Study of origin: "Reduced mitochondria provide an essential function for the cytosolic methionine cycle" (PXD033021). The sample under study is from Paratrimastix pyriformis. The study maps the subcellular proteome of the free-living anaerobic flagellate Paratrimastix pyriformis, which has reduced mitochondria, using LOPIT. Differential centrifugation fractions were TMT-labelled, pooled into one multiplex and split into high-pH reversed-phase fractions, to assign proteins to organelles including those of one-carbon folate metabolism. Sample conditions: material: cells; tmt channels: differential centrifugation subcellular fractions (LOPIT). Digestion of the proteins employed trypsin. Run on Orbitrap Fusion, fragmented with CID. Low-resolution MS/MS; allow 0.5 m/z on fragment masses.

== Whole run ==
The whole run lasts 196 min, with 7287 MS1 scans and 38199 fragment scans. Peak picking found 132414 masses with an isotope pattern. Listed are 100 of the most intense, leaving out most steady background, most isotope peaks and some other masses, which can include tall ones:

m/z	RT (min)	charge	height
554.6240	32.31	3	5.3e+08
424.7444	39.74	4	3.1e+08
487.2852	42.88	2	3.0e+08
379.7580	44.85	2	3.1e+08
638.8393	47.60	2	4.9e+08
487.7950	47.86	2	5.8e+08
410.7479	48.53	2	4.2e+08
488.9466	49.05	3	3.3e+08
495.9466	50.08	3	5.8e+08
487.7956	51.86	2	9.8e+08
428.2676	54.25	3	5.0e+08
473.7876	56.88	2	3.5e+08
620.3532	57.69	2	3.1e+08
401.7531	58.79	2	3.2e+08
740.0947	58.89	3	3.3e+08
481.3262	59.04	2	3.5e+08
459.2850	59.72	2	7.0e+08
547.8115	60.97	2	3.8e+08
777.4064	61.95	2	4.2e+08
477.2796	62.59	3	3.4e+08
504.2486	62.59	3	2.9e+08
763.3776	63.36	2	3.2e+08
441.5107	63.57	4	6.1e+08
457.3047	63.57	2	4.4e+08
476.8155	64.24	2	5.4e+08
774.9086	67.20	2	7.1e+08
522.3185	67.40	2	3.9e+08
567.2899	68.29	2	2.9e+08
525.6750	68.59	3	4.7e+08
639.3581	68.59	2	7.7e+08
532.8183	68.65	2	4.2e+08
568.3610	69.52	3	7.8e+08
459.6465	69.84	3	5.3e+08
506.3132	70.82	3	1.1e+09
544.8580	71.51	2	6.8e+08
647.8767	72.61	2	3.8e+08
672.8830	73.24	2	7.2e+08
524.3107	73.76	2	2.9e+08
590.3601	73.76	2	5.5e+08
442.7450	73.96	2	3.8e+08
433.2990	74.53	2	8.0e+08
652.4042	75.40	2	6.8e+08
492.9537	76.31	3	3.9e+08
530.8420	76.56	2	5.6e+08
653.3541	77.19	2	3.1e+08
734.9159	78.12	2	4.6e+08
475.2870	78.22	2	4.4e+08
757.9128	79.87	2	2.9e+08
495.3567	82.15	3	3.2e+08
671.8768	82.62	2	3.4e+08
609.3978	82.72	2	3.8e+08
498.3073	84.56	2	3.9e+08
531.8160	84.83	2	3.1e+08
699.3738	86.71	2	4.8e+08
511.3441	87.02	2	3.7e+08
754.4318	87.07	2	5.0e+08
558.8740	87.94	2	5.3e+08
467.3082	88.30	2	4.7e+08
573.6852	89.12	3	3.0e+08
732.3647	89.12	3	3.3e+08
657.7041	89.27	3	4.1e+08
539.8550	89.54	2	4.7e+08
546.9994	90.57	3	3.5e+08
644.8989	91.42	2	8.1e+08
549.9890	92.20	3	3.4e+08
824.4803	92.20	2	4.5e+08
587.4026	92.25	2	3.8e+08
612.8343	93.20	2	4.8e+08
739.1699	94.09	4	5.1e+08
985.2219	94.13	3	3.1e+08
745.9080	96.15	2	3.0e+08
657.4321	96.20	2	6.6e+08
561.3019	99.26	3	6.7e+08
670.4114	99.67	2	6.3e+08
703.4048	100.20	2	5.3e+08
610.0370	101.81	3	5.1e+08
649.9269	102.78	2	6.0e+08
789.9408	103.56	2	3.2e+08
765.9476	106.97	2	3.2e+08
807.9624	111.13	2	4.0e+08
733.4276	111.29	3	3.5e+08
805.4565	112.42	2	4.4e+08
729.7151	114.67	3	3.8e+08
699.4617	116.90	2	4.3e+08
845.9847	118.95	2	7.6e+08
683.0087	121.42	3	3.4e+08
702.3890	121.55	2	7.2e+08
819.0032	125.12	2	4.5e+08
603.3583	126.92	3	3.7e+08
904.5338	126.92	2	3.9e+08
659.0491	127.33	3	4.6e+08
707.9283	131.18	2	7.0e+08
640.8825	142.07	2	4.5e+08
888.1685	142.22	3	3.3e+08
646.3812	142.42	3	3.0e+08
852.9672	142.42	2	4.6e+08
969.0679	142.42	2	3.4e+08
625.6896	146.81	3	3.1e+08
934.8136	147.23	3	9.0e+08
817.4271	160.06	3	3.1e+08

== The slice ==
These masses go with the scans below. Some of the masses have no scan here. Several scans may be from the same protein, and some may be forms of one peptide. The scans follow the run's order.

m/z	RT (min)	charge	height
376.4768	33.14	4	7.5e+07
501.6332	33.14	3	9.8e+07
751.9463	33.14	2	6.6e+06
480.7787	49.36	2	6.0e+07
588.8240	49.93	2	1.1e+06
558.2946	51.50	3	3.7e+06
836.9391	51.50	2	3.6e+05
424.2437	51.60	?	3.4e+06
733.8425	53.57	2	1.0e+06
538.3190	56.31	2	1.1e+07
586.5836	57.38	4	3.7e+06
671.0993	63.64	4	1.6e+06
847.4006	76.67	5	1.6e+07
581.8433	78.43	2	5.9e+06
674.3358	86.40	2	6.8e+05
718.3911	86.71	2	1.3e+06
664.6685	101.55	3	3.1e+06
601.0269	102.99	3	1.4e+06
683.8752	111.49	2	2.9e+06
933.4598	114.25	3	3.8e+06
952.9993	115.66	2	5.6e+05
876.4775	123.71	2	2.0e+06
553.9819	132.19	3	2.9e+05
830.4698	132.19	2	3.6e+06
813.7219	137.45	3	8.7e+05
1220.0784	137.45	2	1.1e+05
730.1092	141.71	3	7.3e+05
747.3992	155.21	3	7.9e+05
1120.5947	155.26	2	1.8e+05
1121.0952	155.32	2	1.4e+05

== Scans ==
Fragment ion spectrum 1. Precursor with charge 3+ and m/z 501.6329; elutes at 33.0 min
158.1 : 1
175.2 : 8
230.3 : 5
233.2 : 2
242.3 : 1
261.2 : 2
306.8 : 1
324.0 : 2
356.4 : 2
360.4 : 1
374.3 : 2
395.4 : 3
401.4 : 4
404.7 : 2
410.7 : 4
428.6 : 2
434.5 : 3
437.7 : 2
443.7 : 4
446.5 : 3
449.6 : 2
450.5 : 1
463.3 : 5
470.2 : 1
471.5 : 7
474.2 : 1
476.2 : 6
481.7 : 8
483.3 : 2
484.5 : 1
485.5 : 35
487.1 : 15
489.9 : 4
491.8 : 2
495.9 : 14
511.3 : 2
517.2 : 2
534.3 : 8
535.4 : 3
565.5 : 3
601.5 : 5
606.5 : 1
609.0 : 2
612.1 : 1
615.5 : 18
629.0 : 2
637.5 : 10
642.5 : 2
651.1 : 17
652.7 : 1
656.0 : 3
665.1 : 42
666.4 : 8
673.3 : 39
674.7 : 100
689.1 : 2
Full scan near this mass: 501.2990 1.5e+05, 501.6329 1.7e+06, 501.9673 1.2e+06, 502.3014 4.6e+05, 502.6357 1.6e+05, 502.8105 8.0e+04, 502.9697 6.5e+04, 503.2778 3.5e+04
Top hit: (tmt)-GSHTK(tmt)PYVR
ID confidence: 99%
Fragment ions:
175.2  y(1)
446.5  y(5)++
485.5  b(5)++
495.9  p-H2O+++
511.3  b(3)
534.3  y(4)
535.4  y(4) 13C
565.5  y(7)++
609.0  y(8)++
615.5  b(7)++
665.1  b(8)++

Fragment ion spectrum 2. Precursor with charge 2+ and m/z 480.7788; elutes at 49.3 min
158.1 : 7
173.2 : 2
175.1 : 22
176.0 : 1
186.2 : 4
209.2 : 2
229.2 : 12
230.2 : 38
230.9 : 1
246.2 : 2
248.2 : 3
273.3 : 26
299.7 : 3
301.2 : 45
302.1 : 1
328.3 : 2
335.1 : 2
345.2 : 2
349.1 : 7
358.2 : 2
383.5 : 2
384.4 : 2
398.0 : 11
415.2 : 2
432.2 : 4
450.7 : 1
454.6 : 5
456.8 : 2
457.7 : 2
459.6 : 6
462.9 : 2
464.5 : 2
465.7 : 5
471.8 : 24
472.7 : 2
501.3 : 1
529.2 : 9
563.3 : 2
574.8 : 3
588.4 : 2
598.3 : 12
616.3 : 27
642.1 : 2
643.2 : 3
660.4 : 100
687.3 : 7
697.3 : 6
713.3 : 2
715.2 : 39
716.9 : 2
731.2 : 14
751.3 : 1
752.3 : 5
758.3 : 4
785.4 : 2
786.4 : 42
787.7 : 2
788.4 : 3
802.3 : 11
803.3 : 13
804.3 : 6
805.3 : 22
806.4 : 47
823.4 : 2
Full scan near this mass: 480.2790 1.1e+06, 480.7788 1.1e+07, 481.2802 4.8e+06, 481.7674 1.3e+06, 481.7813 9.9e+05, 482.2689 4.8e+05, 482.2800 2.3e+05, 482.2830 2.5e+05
Top hit: (tmt)-APMSVAR
ID confidence: 99%
Fragment ions:
158.1  y(1)-NH3
175.1  y(1)
273.3  a(1) or y(5)-H2O++
301.2  b(1)
398.0  b(2)
432.2  y(4)
471.8  p-H2O++
529.2  b(3)
563.3  y(5)
598.3  b(4)-H2O
616.3  b(4)
643.2  y(6)-NH3
660.4  y(6)
687.3  a(5)
697.3  b(5)-H2O
715.2  b(5)
786.4  b(6)

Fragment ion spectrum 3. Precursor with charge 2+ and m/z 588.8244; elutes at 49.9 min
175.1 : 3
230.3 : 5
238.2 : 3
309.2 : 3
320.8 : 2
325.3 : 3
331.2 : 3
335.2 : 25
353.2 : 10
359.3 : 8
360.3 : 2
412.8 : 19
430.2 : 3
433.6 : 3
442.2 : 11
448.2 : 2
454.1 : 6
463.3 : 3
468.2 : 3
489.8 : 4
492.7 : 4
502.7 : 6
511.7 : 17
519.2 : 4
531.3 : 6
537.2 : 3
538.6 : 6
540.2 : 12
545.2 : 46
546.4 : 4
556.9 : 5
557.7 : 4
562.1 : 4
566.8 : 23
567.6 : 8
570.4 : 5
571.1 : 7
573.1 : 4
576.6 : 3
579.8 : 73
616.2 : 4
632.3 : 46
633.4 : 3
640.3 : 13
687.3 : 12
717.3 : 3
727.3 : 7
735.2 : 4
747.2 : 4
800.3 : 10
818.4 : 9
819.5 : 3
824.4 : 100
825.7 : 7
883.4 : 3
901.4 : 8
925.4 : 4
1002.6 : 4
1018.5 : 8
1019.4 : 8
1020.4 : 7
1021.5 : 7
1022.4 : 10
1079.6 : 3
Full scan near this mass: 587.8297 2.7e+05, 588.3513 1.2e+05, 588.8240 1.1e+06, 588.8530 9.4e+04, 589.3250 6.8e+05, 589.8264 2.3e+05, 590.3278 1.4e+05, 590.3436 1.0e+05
Top hit: (tmt)-EADAALTTR
ID confidence: 99%
Fragment ions:
175.1  y(1)
331.2  a(1)
430.2  b(2)
545.2  b(3)
546.4  b(3) 13C
579.8  p-H2O++
616.2  b(4)
632.3  y(6)
633.4  y(6) 13C
687.3  b(5)
800.3  b(6)
818.4  y(8)
819.5  y(8) 13C
883.4  b(7)-H2O
901.4  b(7)

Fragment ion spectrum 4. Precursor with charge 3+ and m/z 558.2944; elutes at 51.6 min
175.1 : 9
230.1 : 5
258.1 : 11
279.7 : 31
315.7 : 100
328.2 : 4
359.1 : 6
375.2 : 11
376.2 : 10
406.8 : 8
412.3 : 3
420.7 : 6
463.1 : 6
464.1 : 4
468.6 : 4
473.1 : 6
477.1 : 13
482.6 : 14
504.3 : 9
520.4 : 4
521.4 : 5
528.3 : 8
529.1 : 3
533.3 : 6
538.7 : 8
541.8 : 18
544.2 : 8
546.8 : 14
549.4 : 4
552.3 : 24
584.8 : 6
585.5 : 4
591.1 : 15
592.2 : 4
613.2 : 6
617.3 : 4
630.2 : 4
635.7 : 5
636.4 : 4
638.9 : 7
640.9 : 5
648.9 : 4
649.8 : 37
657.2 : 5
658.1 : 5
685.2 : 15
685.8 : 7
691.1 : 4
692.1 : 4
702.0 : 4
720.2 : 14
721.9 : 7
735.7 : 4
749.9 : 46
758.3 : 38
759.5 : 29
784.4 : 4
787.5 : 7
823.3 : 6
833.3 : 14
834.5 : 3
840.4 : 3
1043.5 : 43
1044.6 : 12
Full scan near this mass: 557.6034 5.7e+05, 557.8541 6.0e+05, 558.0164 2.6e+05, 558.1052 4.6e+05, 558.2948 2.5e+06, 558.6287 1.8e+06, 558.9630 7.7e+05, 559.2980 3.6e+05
Top hit: (tmt)-ERDPIIESEAER
ID confidence: 99%
Fragment ions:
175.1  y(1)
258.1  b(2)++
315.7  b(3)++
359.1  b(1)
375.2  y(3)
477.1  b(6)++
504.3  y(4)
541.8  b(7)++
552.3  p-H2O+++
585.5  b(8)++
591.1  y(5)
592.2  y(5) 13C
630.2  b(3)
649.8  b(9)++
658.1  y(11)++
685.2  b(10)++
720.2  y(6)
749.9  b(11)++
833.3  y(7)
840.4  b(5)
1043.5  y(9)
1044.6  y(9) 13C

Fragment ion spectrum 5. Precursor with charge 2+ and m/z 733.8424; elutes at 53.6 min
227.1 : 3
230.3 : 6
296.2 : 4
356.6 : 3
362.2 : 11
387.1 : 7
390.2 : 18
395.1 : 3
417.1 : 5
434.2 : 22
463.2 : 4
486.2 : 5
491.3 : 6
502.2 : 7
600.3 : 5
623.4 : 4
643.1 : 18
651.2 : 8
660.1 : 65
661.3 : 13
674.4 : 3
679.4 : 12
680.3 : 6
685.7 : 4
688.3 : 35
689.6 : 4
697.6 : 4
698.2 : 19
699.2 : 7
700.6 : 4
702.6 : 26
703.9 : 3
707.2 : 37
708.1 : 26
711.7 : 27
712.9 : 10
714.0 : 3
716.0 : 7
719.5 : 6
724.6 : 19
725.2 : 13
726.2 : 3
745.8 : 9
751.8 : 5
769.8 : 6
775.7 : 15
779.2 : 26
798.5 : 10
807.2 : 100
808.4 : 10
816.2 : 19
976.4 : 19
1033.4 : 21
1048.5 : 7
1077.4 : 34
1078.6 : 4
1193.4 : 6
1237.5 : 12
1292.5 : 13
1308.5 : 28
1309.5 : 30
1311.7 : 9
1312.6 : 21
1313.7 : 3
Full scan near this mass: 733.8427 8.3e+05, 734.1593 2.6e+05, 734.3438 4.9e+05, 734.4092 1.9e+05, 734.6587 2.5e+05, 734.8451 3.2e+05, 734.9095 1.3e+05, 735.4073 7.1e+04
Top hit: (tmt)-C(cam)TC(cam)GVPEC(cam)VR
ID confidence: 99%
Fragment ions:
362.2  a(1)
390.2  b(1)
417.1  y(3)-NH3
434.2  y(3)
463.2  a(2)
491.3  b(2)
623.4  a(3)
643.1  y(5)-NH3
651.2  b(3)
660.1  y(5)
724.6  p-H2O++
779.2  a(5)
807.2  b(5)
808.4  b(5) 13C
816.2  y(7)
976.4  y(8)
1033.4  b(7)
1077.4  y(9)
1078.6  y(9) 13C
1193.4  b(8)
1292.5  b(9)

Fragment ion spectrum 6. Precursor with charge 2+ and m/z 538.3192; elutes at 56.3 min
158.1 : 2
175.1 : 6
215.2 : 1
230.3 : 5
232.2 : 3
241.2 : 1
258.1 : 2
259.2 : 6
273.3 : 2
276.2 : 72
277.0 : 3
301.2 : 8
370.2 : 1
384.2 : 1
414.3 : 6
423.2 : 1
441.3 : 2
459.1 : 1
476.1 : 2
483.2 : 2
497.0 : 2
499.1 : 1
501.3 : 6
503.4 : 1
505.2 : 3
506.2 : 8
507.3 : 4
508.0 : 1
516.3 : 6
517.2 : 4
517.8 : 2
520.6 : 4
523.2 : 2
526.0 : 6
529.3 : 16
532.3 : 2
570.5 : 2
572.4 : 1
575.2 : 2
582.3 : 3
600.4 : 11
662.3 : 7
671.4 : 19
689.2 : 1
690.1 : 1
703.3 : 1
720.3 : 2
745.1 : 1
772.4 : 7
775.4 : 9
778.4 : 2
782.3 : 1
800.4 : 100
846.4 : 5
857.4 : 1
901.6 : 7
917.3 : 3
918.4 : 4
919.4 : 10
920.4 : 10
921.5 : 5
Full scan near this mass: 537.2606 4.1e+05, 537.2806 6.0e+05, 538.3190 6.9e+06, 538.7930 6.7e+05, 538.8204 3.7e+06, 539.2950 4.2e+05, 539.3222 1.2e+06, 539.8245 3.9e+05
Top hit: (tmt)-ALSVAETR
ID confidence: 99%
Fragment ions:
158.1  y(1)-NH3
175.1  y(1)
259.2  y(2)-NH3
273.3  a(1)
276.2  y(2)
301.2  b(1)
414.3  b(2)
476.1  y(4)
501.3  b(3)
529.3  p-H2O++
582.3  b(4)-H2O
600.4  b(4)
662.3  y(6)
671.4  b(5)
772.4  a(6)
775.4  y(7)
800.4  b(6)
901.6  b(7)

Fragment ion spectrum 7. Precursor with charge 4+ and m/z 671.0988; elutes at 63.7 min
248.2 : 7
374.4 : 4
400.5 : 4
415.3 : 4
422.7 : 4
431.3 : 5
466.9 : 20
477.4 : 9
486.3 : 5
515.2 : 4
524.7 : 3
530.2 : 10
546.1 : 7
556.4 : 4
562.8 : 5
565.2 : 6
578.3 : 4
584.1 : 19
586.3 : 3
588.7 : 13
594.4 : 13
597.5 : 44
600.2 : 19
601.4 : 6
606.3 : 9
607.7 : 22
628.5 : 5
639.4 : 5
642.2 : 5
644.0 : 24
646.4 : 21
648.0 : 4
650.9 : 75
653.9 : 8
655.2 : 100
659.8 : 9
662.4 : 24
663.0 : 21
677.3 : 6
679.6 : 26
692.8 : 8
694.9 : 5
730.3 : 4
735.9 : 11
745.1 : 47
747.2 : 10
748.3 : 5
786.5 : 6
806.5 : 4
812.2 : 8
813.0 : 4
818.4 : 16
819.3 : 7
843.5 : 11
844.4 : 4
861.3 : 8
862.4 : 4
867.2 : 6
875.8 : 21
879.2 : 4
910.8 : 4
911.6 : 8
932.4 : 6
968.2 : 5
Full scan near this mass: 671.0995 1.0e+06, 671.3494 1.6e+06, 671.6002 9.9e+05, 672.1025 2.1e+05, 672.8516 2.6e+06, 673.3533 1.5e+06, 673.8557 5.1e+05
Top hit: unassigned

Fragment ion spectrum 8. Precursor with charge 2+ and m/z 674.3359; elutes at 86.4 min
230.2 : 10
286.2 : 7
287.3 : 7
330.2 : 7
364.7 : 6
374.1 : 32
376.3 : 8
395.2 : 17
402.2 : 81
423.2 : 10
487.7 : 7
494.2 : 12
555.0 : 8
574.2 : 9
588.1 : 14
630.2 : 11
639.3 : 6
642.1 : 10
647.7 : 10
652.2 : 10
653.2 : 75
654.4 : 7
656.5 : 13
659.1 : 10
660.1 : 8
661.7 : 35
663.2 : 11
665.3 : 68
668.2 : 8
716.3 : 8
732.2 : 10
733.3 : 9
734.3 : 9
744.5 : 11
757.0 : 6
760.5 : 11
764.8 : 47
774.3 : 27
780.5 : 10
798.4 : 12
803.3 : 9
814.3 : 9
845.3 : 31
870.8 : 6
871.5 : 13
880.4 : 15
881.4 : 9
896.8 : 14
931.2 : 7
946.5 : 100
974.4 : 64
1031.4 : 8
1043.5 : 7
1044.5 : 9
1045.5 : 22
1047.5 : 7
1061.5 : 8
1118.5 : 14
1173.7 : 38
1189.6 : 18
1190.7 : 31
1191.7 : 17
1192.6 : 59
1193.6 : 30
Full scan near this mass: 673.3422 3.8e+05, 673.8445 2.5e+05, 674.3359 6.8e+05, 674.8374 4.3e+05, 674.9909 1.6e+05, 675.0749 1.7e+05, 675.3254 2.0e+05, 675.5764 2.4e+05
Top hit: (tmt)-GDWWAEAQR
ID confidence: 99%
Fragment ions:
286.2  y(2)-NH3
287.3  b(1)
374.1  y(3) or a(2)
402.2  b(2)
574.2  y(5)
588.1  b(3)
665.3  p-H2O++
760.5  y(6)
774.3  b(4)
845.3  b(5)
946.5  y(7)
974.4  b(6)
1043.5  y(8)-H2O
1044.5  y(8)-NH3
1045.5  b(7)
1061.5  y(8)
1173.7  b(8)

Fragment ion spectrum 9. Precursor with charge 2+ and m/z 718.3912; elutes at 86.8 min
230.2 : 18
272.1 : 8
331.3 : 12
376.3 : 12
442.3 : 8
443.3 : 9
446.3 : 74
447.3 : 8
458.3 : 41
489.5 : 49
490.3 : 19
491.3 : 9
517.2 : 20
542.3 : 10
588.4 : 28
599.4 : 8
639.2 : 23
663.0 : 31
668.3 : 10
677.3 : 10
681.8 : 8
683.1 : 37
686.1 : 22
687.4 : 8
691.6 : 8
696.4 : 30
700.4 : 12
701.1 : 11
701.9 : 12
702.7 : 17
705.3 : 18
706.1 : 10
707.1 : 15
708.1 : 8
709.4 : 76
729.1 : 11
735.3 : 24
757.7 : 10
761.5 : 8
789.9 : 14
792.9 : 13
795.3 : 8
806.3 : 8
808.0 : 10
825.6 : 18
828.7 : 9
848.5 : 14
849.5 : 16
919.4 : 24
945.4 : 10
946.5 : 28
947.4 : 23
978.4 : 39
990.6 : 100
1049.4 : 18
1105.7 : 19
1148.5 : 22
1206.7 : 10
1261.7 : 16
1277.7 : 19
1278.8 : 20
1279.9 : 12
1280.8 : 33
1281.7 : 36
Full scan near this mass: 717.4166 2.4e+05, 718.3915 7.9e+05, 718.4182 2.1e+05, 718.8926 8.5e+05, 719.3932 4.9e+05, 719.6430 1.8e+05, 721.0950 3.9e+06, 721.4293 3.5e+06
Top hit: (tmt)-TDAAFNEAVLR
ID confidence: 99%
Fragment ions:
331.3  b(1)
446.3  b(2)
447.3  b(2) 13C
458.3  y(4)
489.5  a(3)
517.2  b(3)
588.4  b(4)
709.4  p-H2O++
735.3  b(5)
848.5  y(7)
849.5  b(6)
919.4  y(8)
978.4  b(7)
990.6  y(9)
1049.4  b(8)
1105.7  y(10)
1148.5  b(9)
1261.7  b(10)

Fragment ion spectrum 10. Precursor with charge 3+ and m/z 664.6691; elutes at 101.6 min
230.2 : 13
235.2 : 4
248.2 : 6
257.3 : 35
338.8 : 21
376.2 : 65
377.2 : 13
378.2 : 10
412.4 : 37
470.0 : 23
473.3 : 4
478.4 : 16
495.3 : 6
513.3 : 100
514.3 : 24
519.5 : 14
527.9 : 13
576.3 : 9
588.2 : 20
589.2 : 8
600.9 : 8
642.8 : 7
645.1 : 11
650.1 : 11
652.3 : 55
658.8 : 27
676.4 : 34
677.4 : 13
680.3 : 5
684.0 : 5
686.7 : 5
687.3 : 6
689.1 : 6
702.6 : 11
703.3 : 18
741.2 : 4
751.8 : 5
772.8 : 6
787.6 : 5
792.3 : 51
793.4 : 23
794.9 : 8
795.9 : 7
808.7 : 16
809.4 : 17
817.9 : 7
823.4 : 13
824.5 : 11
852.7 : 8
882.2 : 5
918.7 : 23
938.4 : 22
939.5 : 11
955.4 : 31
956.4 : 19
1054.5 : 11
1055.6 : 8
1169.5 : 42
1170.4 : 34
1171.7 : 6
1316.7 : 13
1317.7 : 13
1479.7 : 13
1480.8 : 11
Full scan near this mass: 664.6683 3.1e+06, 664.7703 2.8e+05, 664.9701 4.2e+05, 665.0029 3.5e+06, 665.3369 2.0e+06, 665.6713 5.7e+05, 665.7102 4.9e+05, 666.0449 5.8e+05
Top hit: (tmt)-NEDGFYVDFYHK(tmt)
ID confidence: 99%
Fragment ions:
257.3  y(2)++
338.8  y(3)++
376.2  y(1)
377.2  y(1) 13C
412.4  y(4)++
473.3  b(2)
478.4  b(6)++
495.3  y(2)-H2O
513.3  y(2)
514.3  y(2) 13C
519.5  y(6)++
527.9  b(7)++
576.3  b(8)-H2O++
588.2  b(3)
589.2  b(3) 13C
600.9  y(7)++
645.1  b(4)
676.4  y(3)
677.4  y(3) 13C
703.3  y(9)++
792.3  b(5)
793.4  b(5) 13C
808.7  b(11)++
823.4  y(4)
938.4  y(5)
939.5  y(5) 13C
955.4  b(6)
956.4  b(6) 13C
1054.5  b(7)
1055.6  b(7) 13C
1169.5  b(8)
1170.4  b(8) 13C
1479.7  b(10)
1480.8  b(10) 13C

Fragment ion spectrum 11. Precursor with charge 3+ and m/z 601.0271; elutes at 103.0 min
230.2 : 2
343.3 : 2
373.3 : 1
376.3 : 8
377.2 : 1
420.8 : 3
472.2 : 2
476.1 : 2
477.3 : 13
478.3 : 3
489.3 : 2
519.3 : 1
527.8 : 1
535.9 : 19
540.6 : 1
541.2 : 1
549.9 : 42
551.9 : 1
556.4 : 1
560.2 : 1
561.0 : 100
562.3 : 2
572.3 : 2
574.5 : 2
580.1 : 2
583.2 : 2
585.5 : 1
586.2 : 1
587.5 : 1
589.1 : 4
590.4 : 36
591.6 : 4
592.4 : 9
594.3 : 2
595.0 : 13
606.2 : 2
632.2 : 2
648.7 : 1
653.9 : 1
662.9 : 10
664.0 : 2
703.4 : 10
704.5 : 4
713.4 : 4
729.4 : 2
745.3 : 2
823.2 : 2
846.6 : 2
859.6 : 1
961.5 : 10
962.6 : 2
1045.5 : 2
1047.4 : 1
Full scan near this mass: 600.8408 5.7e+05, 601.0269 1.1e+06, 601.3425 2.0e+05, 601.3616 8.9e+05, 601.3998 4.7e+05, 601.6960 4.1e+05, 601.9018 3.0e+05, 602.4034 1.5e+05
Top hit: (tmt)-SAMILTDHILTK(tmt)
ID confidence: 99%
Fragment ions:
376.3  y(1)
377.2  y(1) 13C
420.8  y(5)++
477.3  y(2)
549.9  b(8)++
572.3  y(3)-H2O
590.4  y(3)
591.6  y(3) 13C
595.0  p-H2O+++
606.2  b(9)++
632.2  b(4)
662.9  b(10)++
703.4  y(4)
704.5  y(4) 13C
713.4  b(11)++
745.3  b(5)
961.5  b(7)
962.6  b(7) 13C

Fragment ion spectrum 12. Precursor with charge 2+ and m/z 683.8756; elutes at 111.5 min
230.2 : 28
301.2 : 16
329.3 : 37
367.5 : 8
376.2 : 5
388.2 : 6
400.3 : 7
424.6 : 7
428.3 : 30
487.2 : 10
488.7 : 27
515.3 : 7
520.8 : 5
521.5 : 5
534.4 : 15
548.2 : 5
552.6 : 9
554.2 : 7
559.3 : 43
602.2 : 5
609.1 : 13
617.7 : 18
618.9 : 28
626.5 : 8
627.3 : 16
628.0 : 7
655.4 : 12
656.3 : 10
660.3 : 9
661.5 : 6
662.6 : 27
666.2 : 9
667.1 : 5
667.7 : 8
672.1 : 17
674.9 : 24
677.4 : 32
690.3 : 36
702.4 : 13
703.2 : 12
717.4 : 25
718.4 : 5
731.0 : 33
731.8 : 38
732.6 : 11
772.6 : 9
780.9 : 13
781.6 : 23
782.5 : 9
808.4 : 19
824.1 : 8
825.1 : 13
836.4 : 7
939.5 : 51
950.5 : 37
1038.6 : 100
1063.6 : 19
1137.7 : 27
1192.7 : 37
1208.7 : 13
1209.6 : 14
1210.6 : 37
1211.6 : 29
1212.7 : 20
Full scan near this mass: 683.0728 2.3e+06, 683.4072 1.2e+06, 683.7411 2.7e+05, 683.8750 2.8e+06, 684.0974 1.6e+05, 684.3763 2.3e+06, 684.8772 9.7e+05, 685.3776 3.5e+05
Top hit: (tmt)-VVMMPYLER
ID confidence: 99%
Fragment ions:
301.2  a(1)
329.3  b(1)
428.3  b(2)
559.3  b(3)
660.3  y(5)-NH3
674.9  p-H2O++
677.4  y(5)
690.3  b(4)
808.4  y(6)
939.5  y(7)
950.5  b(6)
1038.6  y(8)
1063.6  b(7)
1192.7  b(8)

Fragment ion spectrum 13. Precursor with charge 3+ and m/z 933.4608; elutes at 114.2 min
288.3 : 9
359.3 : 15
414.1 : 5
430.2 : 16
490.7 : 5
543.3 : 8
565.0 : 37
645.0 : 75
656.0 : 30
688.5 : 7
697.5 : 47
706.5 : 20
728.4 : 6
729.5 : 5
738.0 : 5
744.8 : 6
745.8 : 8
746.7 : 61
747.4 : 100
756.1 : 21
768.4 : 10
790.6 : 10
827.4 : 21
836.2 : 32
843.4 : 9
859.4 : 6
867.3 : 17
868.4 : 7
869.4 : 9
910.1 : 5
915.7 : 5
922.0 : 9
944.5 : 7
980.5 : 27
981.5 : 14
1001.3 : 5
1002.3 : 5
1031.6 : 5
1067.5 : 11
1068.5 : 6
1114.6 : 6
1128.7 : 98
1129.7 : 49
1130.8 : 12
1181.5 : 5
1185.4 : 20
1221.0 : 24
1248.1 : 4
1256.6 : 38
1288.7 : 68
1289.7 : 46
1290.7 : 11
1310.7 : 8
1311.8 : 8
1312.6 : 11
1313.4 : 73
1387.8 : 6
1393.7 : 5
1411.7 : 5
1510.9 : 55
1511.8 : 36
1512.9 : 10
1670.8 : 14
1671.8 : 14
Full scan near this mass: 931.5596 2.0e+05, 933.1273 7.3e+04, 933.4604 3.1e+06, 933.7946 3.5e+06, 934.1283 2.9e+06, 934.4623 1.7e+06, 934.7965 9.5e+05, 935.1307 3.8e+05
Top hit: (tmt)-GYTGC(cam)VLSNETVC(cam)PSTDNALAAIR
ID confidence: 99%
Fragment ions:
288.3  y(2)
359.3  y(3)
430.2  y(4)
543.3  y(5)
565.0  y(11)++
645.0  y(12)++
656.0  b(10)++
706.5  b(11)++
728.4  y(7)
744.8  y(14)++
756.1  b(12)++
768.4  b(5)
836.2  b(13)++
843.4  y(8)
867.3  b(6)
868.4  b(6) 13C
910.1  y(17)++
944.5  y(9)
980.5  b(7)
981.5  b(7) 13C
1031.6  y(10)
1067.5  b(8)
1068.5  b(8) 13C
1128.7  y(11) or b(19)++
1181.5  b(9)
1185.4  b(20)++
1221.0  b(21)++
1288.7  y(12)
1289.7  y(12) 13C
1310.7  b(10)
1311.8  b(10) 13C
1312.6  b(23)++
1387.8  y(13)
1393.7  b(11)-H2O
1411.7  b(11)
1510.9  b(12)
1511.8  b(12) 13C
1670.8  b(13)
1671.8  b(13) 13C

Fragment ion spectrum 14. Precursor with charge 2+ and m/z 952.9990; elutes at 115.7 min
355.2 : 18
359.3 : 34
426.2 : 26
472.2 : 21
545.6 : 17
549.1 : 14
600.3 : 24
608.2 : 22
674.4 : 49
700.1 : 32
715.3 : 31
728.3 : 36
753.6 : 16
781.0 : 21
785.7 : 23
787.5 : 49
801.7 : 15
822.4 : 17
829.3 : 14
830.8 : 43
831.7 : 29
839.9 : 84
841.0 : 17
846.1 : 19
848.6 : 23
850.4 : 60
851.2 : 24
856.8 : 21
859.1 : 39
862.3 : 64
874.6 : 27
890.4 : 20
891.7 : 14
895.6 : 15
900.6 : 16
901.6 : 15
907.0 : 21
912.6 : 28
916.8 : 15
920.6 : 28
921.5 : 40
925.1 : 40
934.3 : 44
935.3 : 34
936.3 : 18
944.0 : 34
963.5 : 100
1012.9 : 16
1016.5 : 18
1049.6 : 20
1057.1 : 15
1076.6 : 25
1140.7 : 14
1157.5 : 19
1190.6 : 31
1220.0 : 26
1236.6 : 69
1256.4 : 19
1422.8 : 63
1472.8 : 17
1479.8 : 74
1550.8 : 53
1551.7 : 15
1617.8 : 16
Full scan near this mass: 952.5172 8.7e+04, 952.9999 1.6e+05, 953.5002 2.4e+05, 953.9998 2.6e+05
Top hit: IIQAGGEC(cam)ITFDQLALR
ID confidence: 99%
Fragment ions:
355.2  b(3)
359.3  y(3)
426.2  b(4)
472.2  y(4)
600.3  y(5)
715.3  y(6)
829.3  b(8)
839.9  y(15)++
862.3  y(7)
944.0  p-H2O++
963.5  y(8)
1076.6  y(9)
1190.6  b(11)
1236.6  y(10)
1422.8  y(12)
1479.8  y(13)
1550.8  y(14)
1551.7  y(14) 13C
1617.8  b(15)

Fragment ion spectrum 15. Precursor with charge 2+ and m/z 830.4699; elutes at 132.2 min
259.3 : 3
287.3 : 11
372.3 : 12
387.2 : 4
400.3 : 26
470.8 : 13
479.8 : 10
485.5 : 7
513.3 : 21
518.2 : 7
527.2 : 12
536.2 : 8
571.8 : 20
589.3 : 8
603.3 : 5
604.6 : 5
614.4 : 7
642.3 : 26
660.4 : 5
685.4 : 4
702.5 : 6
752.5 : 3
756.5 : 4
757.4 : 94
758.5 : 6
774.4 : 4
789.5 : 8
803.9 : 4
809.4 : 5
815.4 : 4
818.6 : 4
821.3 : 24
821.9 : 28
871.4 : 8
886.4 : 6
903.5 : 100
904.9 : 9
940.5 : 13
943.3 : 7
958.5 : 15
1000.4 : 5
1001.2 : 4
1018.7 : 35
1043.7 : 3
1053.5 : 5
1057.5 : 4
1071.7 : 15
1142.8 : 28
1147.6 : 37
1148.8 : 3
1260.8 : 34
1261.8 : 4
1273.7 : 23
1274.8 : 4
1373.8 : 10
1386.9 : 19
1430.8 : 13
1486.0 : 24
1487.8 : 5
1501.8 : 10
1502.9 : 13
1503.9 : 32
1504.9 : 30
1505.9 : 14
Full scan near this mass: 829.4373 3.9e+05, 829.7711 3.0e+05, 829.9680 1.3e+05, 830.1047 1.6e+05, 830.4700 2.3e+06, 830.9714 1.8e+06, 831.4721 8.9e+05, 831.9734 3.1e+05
Top hit: (tmt)-GLLEDNSLAMLVR
ID confidence: 99%
Fragment ions:
259.3  a(1)
287.3  b(1)
372.3  a(2)
387.2  y(3)
400.3  b(2)
485.5  a(3)
513.3  b(3)
518.2  y(4)
589.3  y(5)
614.4  a(4)
642.3  b(4)
685.4  y(6)-NH3
702.5  y(6)
757.4  b(5)
758.5  b(5) 13C
789.5  y(7)
871.4  b(6)
886.4  y(8)-NH3
903.5  y(8)
940.5  b(7)-H2O
958.5  b(7)
1018.7  y(9)
1043.7  a(8)
1053.5  b(8)-H2O
1071.7  b(8)
1142.8  b(9)
1147.6  y(10)
1260.8  y(11)
1261.8  y(11) 13C
1273.7  b(10)
1274.8  b(10) 13C
1373.8  y(12)
1386.9  b(11)
1486.0  b(12)

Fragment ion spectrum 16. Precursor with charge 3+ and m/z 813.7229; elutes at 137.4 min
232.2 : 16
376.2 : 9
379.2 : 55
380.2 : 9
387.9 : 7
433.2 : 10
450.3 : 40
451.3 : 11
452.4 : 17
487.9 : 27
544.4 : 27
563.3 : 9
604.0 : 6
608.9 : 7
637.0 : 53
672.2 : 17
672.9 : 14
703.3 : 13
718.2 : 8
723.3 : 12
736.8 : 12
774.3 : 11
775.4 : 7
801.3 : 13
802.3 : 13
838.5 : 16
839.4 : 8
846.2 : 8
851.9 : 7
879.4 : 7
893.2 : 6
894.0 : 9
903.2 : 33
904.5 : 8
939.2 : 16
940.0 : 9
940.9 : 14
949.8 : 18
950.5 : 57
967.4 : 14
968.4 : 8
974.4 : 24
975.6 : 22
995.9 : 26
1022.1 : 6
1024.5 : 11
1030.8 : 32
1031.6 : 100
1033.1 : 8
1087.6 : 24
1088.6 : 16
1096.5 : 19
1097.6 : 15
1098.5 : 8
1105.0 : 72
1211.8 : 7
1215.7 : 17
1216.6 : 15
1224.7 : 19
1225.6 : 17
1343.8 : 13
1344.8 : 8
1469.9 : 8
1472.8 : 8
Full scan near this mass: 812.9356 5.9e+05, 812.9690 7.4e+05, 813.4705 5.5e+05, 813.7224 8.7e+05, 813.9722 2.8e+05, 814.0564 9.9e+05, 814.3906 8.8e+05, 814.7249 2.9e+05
Top hit: (tmt)-AMGDVAEALQGAEEDC(cam)IAFGR
ID confidence: 99%
Fragment ions:
232.2  y(2)
379.2  y(3)
380.2  y(3) 13C
387.9  b(6)++
433.2  y(4)-NH3
450.3  y(4)
451.3  y(4) 13C
452.4  b(7)++
487.9  b(8)++
544.4  b(9)++
563.3  y(5)
604.0  y(11)-H2O++
637.0  b(11)++
672.2  b(12)++
703.3  b(5)
723.3  y(6)
736.8  b(13)++
774.3  b(6)
775.4  b(6) 13C
801.3  b(14)++
838.5  y(7)
839.4  y(7) 13C
939.2  b(16)++
967.4  y(8)
968.4  y(8) 13C
974.4  b(8)
1022.1  b(18)-H2O++
1030.8  b(18)++
1087.6  b(9)
1088.6  b(9) 13C
1096.5  y(9)
1097.6  y(9) 13C
1105.0  b(19)++
1215.7  b(10)
1216.6  b(10) 13C
1343.8  b(12)
1344.8  b(12) 13C
1472.8  b(13)

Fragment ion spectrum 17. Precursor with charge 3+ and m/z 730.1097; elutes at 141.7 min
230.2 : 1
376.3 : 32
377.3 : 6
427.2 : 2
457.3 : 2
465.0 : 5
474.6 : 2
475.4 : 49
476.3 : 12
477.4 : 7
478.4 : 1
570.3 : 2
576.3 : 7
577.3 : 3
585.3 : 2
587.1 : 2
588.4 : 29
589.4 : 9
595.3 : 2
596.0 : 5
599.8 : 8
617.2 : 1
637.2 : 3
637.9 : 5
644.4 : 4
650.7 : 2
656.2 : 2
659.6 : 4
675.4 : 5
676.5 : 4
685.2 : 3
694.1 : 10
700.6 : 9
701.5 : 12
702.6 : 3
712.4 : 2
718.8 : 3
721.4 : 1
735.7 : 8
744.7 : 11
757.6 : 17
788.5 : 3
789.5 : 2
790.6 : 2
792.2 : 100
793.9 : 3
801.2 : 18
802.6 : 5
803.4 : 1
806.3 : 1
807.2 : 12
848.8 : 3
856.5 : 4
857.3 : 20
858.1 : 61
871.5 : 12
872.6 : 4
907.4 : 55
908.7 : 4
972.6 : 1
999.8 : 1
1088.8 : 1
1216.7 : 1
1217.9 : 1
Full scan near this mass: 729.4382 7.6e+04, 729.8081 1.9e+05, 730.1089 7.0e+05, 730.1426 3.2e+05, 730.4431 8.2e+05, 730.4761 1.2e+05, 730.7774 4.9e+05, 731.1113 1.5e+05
Top hit: (tmt)-QGGLAGSAPTFGLTILVK(tmt)
ID confidence: 99%
Fragment ions:
376.3  y(1)
377.3  y(1) 13C
457.3  y(2)-H2O
475.4  y(2)
476.3  y(2) 13C
570.3  y(3)-H2O
585.3  b(4)
588.4  y(3)
589.4  y(3) 13C
599.8  b(11)-H2O++
659.6  y(10)++
694.1  b(13)++
701.5  y(4)
702.6  y(4) 13C
744.7  b(14)++
792.2  b(15)-H2O++
801.2  b(15)++
857.3  b(16)++
871.5  b(8)
872.6  b(8) 13C
907.4  b(17)++
1216.7  b(11)
1217.9  b(11) 13C

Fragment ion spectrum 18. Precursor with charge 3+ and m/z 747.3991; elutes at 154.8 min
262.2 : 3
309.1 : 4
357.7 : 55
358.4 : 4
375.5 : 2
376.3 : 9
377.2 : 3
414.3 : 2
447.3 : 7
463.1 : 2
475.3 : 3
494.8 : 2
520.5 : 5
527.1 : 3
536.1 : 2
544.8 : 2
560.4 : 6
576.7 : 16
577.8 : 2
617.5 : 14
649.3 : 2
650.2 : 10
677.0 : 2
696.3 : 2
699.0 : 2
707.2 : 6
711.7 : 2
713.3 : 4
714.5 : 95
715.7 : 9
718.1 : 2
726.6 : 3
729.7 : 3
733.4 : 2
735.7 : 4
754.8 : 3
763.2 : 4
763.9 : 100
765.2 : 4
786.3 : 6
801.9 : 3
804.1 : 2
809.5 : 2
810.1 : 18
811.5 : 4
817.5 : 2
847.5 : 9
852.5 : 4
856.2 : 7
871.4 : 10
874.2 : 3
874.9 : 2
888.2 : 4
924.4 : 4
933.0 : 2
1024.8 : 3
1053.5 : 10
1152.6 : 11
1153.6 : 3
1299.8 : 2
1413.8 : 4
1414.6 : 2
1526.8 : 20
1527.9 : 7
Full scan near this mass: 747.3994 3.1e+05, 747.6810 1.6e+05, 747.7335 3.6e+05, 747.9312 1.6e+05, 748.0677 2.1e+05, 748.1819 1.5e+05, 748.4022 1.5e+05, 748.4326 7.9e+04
Top hit: (tmt)-FPYDWDVFNLPPGSK(tmt)
ID confidence: 99%
Fragment ions:
357.7  y(5)++
376.3  y(1)
414.3  y(6)++
520.5  y(3)
544.8  y(8)++
576.7  b(7)++
617.5  y(4)
650.2  b(8)++
714.5  y(5)
763.9  b(10)++
1053.5  b(6)
1152.6  b(7)
1153.6  b(7) 13C
1299.8  b(8)
1413.8  b(9)
1526.8  b(10)
1527.9  b(10) 13C

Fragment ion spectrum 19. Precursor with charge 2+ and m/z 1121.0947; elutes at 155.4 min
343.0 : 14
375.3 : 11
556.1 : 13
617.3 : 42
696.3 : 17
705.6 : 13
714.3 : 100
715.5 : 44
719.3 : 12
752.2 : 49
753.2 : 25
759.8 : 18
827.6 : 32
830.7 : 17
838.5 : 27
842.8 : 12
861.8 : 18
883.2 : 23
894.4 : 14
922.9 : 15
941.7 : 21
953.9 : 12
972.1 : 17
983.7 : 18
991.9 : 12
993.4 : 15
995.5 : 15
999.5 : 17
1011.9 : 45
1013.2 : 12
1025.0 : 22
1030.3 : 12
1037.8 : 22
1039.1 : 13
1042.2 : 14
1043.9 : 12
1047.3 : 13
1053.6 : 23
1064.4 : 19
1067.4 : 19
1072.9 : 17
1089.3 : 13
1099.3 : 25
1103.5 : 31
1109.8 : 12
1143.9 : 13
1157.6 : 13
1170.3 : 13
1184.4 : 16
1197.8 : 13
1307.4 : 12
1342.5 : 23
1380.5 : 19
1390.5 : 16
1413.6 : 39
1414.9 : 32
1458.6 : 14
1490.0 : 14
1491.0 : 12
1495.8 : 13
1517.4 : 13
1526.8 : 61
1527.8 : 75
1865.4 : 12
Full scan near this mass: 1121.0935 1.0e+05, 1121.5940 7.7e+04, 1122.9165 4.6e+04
Top hit: (tmt)-FPYDWDVFNLPPGSK(tmt) as its M+1 isotope
ID confidence: 70%
Could also be: something else, probability 30%
Fragment ions:
617.3  y(4)
714.3  y(5)
752.2  b(4)
753.2  b(4) 13C
827.6  y(6)
941.7  y(7)
1053.6  b(6)
1413.6  b(9)
1526.8  b(10)

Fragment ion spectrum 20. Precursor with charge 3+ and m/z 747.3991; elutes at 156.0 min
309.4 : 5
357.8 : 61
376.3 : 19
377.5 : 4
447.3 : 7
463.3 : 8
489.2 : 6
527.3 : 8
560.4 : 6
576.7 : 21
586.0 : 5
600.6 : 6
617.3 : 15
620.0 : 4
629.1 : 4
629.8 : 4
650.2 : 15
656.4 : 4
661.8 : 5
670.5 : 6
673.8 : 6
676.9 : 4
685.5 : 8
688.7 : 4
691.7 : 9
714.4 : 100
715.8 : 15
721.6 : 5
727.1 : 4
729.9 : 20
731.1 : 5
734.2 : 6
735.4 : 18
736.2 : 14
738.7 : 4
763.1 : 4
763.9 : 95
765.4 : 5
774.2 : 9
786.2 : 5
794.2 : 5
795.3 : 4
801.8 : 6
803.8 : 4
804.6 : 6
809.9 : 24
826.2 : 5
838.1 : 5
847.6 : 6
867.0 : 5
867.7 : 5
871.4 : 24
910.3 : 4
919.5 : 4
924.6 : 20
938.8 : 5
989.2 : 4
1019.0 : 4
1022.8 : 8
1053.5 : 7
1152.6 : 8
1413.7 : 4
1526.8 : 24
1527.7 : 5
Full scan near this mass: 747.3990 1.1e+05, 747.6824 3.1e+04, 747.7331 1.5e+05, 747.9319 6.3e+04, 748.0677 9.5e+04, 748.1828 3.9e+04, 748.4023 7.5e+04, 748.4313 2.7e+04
Same precursor as scan 18. The peaks in common include that scan's b(8)++, b(9), b(10), b(10)++, y(1), y(4), y(5) and y(5)++.
Top hit: (tmt)-FPYDWDVFNLPPGSK(tmt)
ID confidence: 99%
Fragment ions:
309.4  y(4)++
357.8  y(5)++
376.3  y(1)
463.3  y(2)
527.3  b(6)++
576.7  b(7)++
617.3  y(4)
650.2  b(8)++
714.4  y(5)
736.2  y(11)-H2O++
763.9  b(10)++
1053.5  b(6)
1152.6  b(7)
1413.7  b(9)
1526.8  b(10)
1527.7  b(10) 13C

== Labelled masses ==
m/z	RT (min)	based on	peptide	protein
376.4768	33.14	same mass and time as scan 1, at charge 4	(tmt)-GSHTK(tmt)PYVR	60S ribosomal protein L18-2 (A0ABQ8UIS3)
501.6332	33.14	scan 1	(tmt)-GSHTK(tmt)PYVR	60S ribosomal protein L18-2 (A0ABQ8UIS3)
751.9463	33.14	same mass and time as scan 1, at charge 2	(tmt)-GSHTK(tmt)PYVR	60S ribosomal protein L18-2 (A0ABQ8UIS3)
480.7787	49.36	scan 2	(tmt)-APMSVAR	60S ribosomal protein L18-2 (A0ABQ8UIS3)
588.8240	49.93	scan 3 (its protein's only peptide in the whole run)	(tmt)-EADAALTTR	Uncharacterized protein (A0ABQ8UN44) (rests on one peptide)
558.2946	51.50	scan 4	(tmt)-ERDPIIESEAER	Uncharacterized protein (A0ABQ8UW39)
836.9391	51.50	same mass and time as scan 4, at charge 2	(tmt)-ERDPIIESEAER	Uncharacterized protein (A0ABQ8UW39)
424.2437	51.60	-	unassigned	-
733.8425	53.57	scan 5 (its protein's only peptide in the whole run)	(tmt)-C(cam)TC(cam)GVPEC(cam)VR	Membrane protein (A0ABQ8UPE7) (rests on one peptide)
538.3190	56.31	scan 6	(tmt)-ALSVAETR	Pyruvate kinase (A0ABQ8UQU1)
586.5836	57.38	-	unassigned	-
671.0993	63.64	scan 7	unassigned	-
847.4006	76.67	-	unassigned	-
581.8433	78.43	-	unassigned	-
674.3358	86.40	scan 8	(tmt)-GDWWAEAQR	Pyruvate kinase (A0ABQ8UQU1)
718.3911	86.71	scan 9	(tmt)-TDAAFNEAVLR	60S ribosomal protein L18-2 (A0ABQ8UIS3)
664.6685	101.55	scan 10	(tmt)-NEDGFYVDFYHK(tmt)	Uncharacterized protein (A0ABQ8UW39)
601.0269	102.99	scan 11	(tmt)-SAMILTDHILTK(tmt)	Uncharacterized protein (A0ABQ8UW39)
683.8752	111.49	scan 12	(tmt)-VVMMPYLER	Uncharacterized protein (A0ABQ8UW39)
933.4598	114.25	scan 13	(tmt)-GYTGC(cam)VLSNETVC(cam)PSTDNALAAIR	Pyruvate kinase (A0ABQ8UQU1)
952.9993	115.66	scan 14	IIQAGGEC(cam)ITFDQLALR	60S ribosomal protein L18-2 (A0ABQ8UIS3)
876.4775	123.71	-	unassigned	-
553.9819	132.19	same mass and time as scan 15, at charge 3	(tmt)-GLLEDNSLAMLVR	Uncharacterized protein (A0ABQ8UW39)
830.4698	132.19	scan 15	(tmt)-GLLEDNSLAMLVR	Uncharacterized protein (A0ABQ8UW39)
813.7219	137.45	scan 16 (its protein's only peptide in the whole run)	(tmt)-AMGDVAEALQGAEEDC(cam)IAFGR	SH3 domain-containing protein (A0ABQ8UVC3) (rests on one peptide)
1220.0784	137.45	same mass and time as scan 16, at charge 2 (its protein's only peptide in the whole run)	(tmt)-AMGDVAEALQGAEEDC(cam)IAFGR	SH3 domain-containing protein (A0ABQ8UVC3) (rests on one peptide)
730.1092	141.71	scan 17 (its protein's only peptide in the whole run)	(tmt)-QGGLAGSAPTFGLTILVK(tmt)	Transmembrane protein 231 (A0ABQ8UVF8) (rests on one peptide)
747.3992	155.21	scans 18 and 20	(tmt)-FPYDWDVFNLPPGSK(tmt)	Uncharacterized protein (A0ABQ8UW39)
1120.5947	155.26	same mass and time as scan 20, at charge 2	(tmt)-FPYDWDVFNLPPGSK(tmt)	Uncharacterized protein (A0ABQ8UW39)
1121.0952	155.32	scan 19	(tmt)-FPYDWDVFNLPPGSK(tmt) as its M+1 isotope (uncertain)	Uncharacterized protein (A0ABQ8UW39), if the peptide is right

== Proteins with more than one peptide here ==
- Scans 1, 2, 9 and 14: 4 peptides of 60S ribosomal protein L18-2 (PAPYR_6502, A0ABQ8UIS3). These scans cover residues 117-127, 137-143, 189-205 and 236-244 of its 304 residues.
- Scans 4, 10, 11, 12, 15, 18 and 20: 6 peptides of Uncharacterized protein (PAPYR_690, A0ABQ8UW39). These scans cover residues 24-38, 51-74, 211-232 and 238-249 of its 339 residues. Scan 19 may belong here too.
- Scans 6, 8 and 13: 3 peptides of Pyruvate kinase (PAPYR_2886, A0ABQ8UQU1). These scans cover residues 228-235, 309-332 and 352-360 of its 368 residues.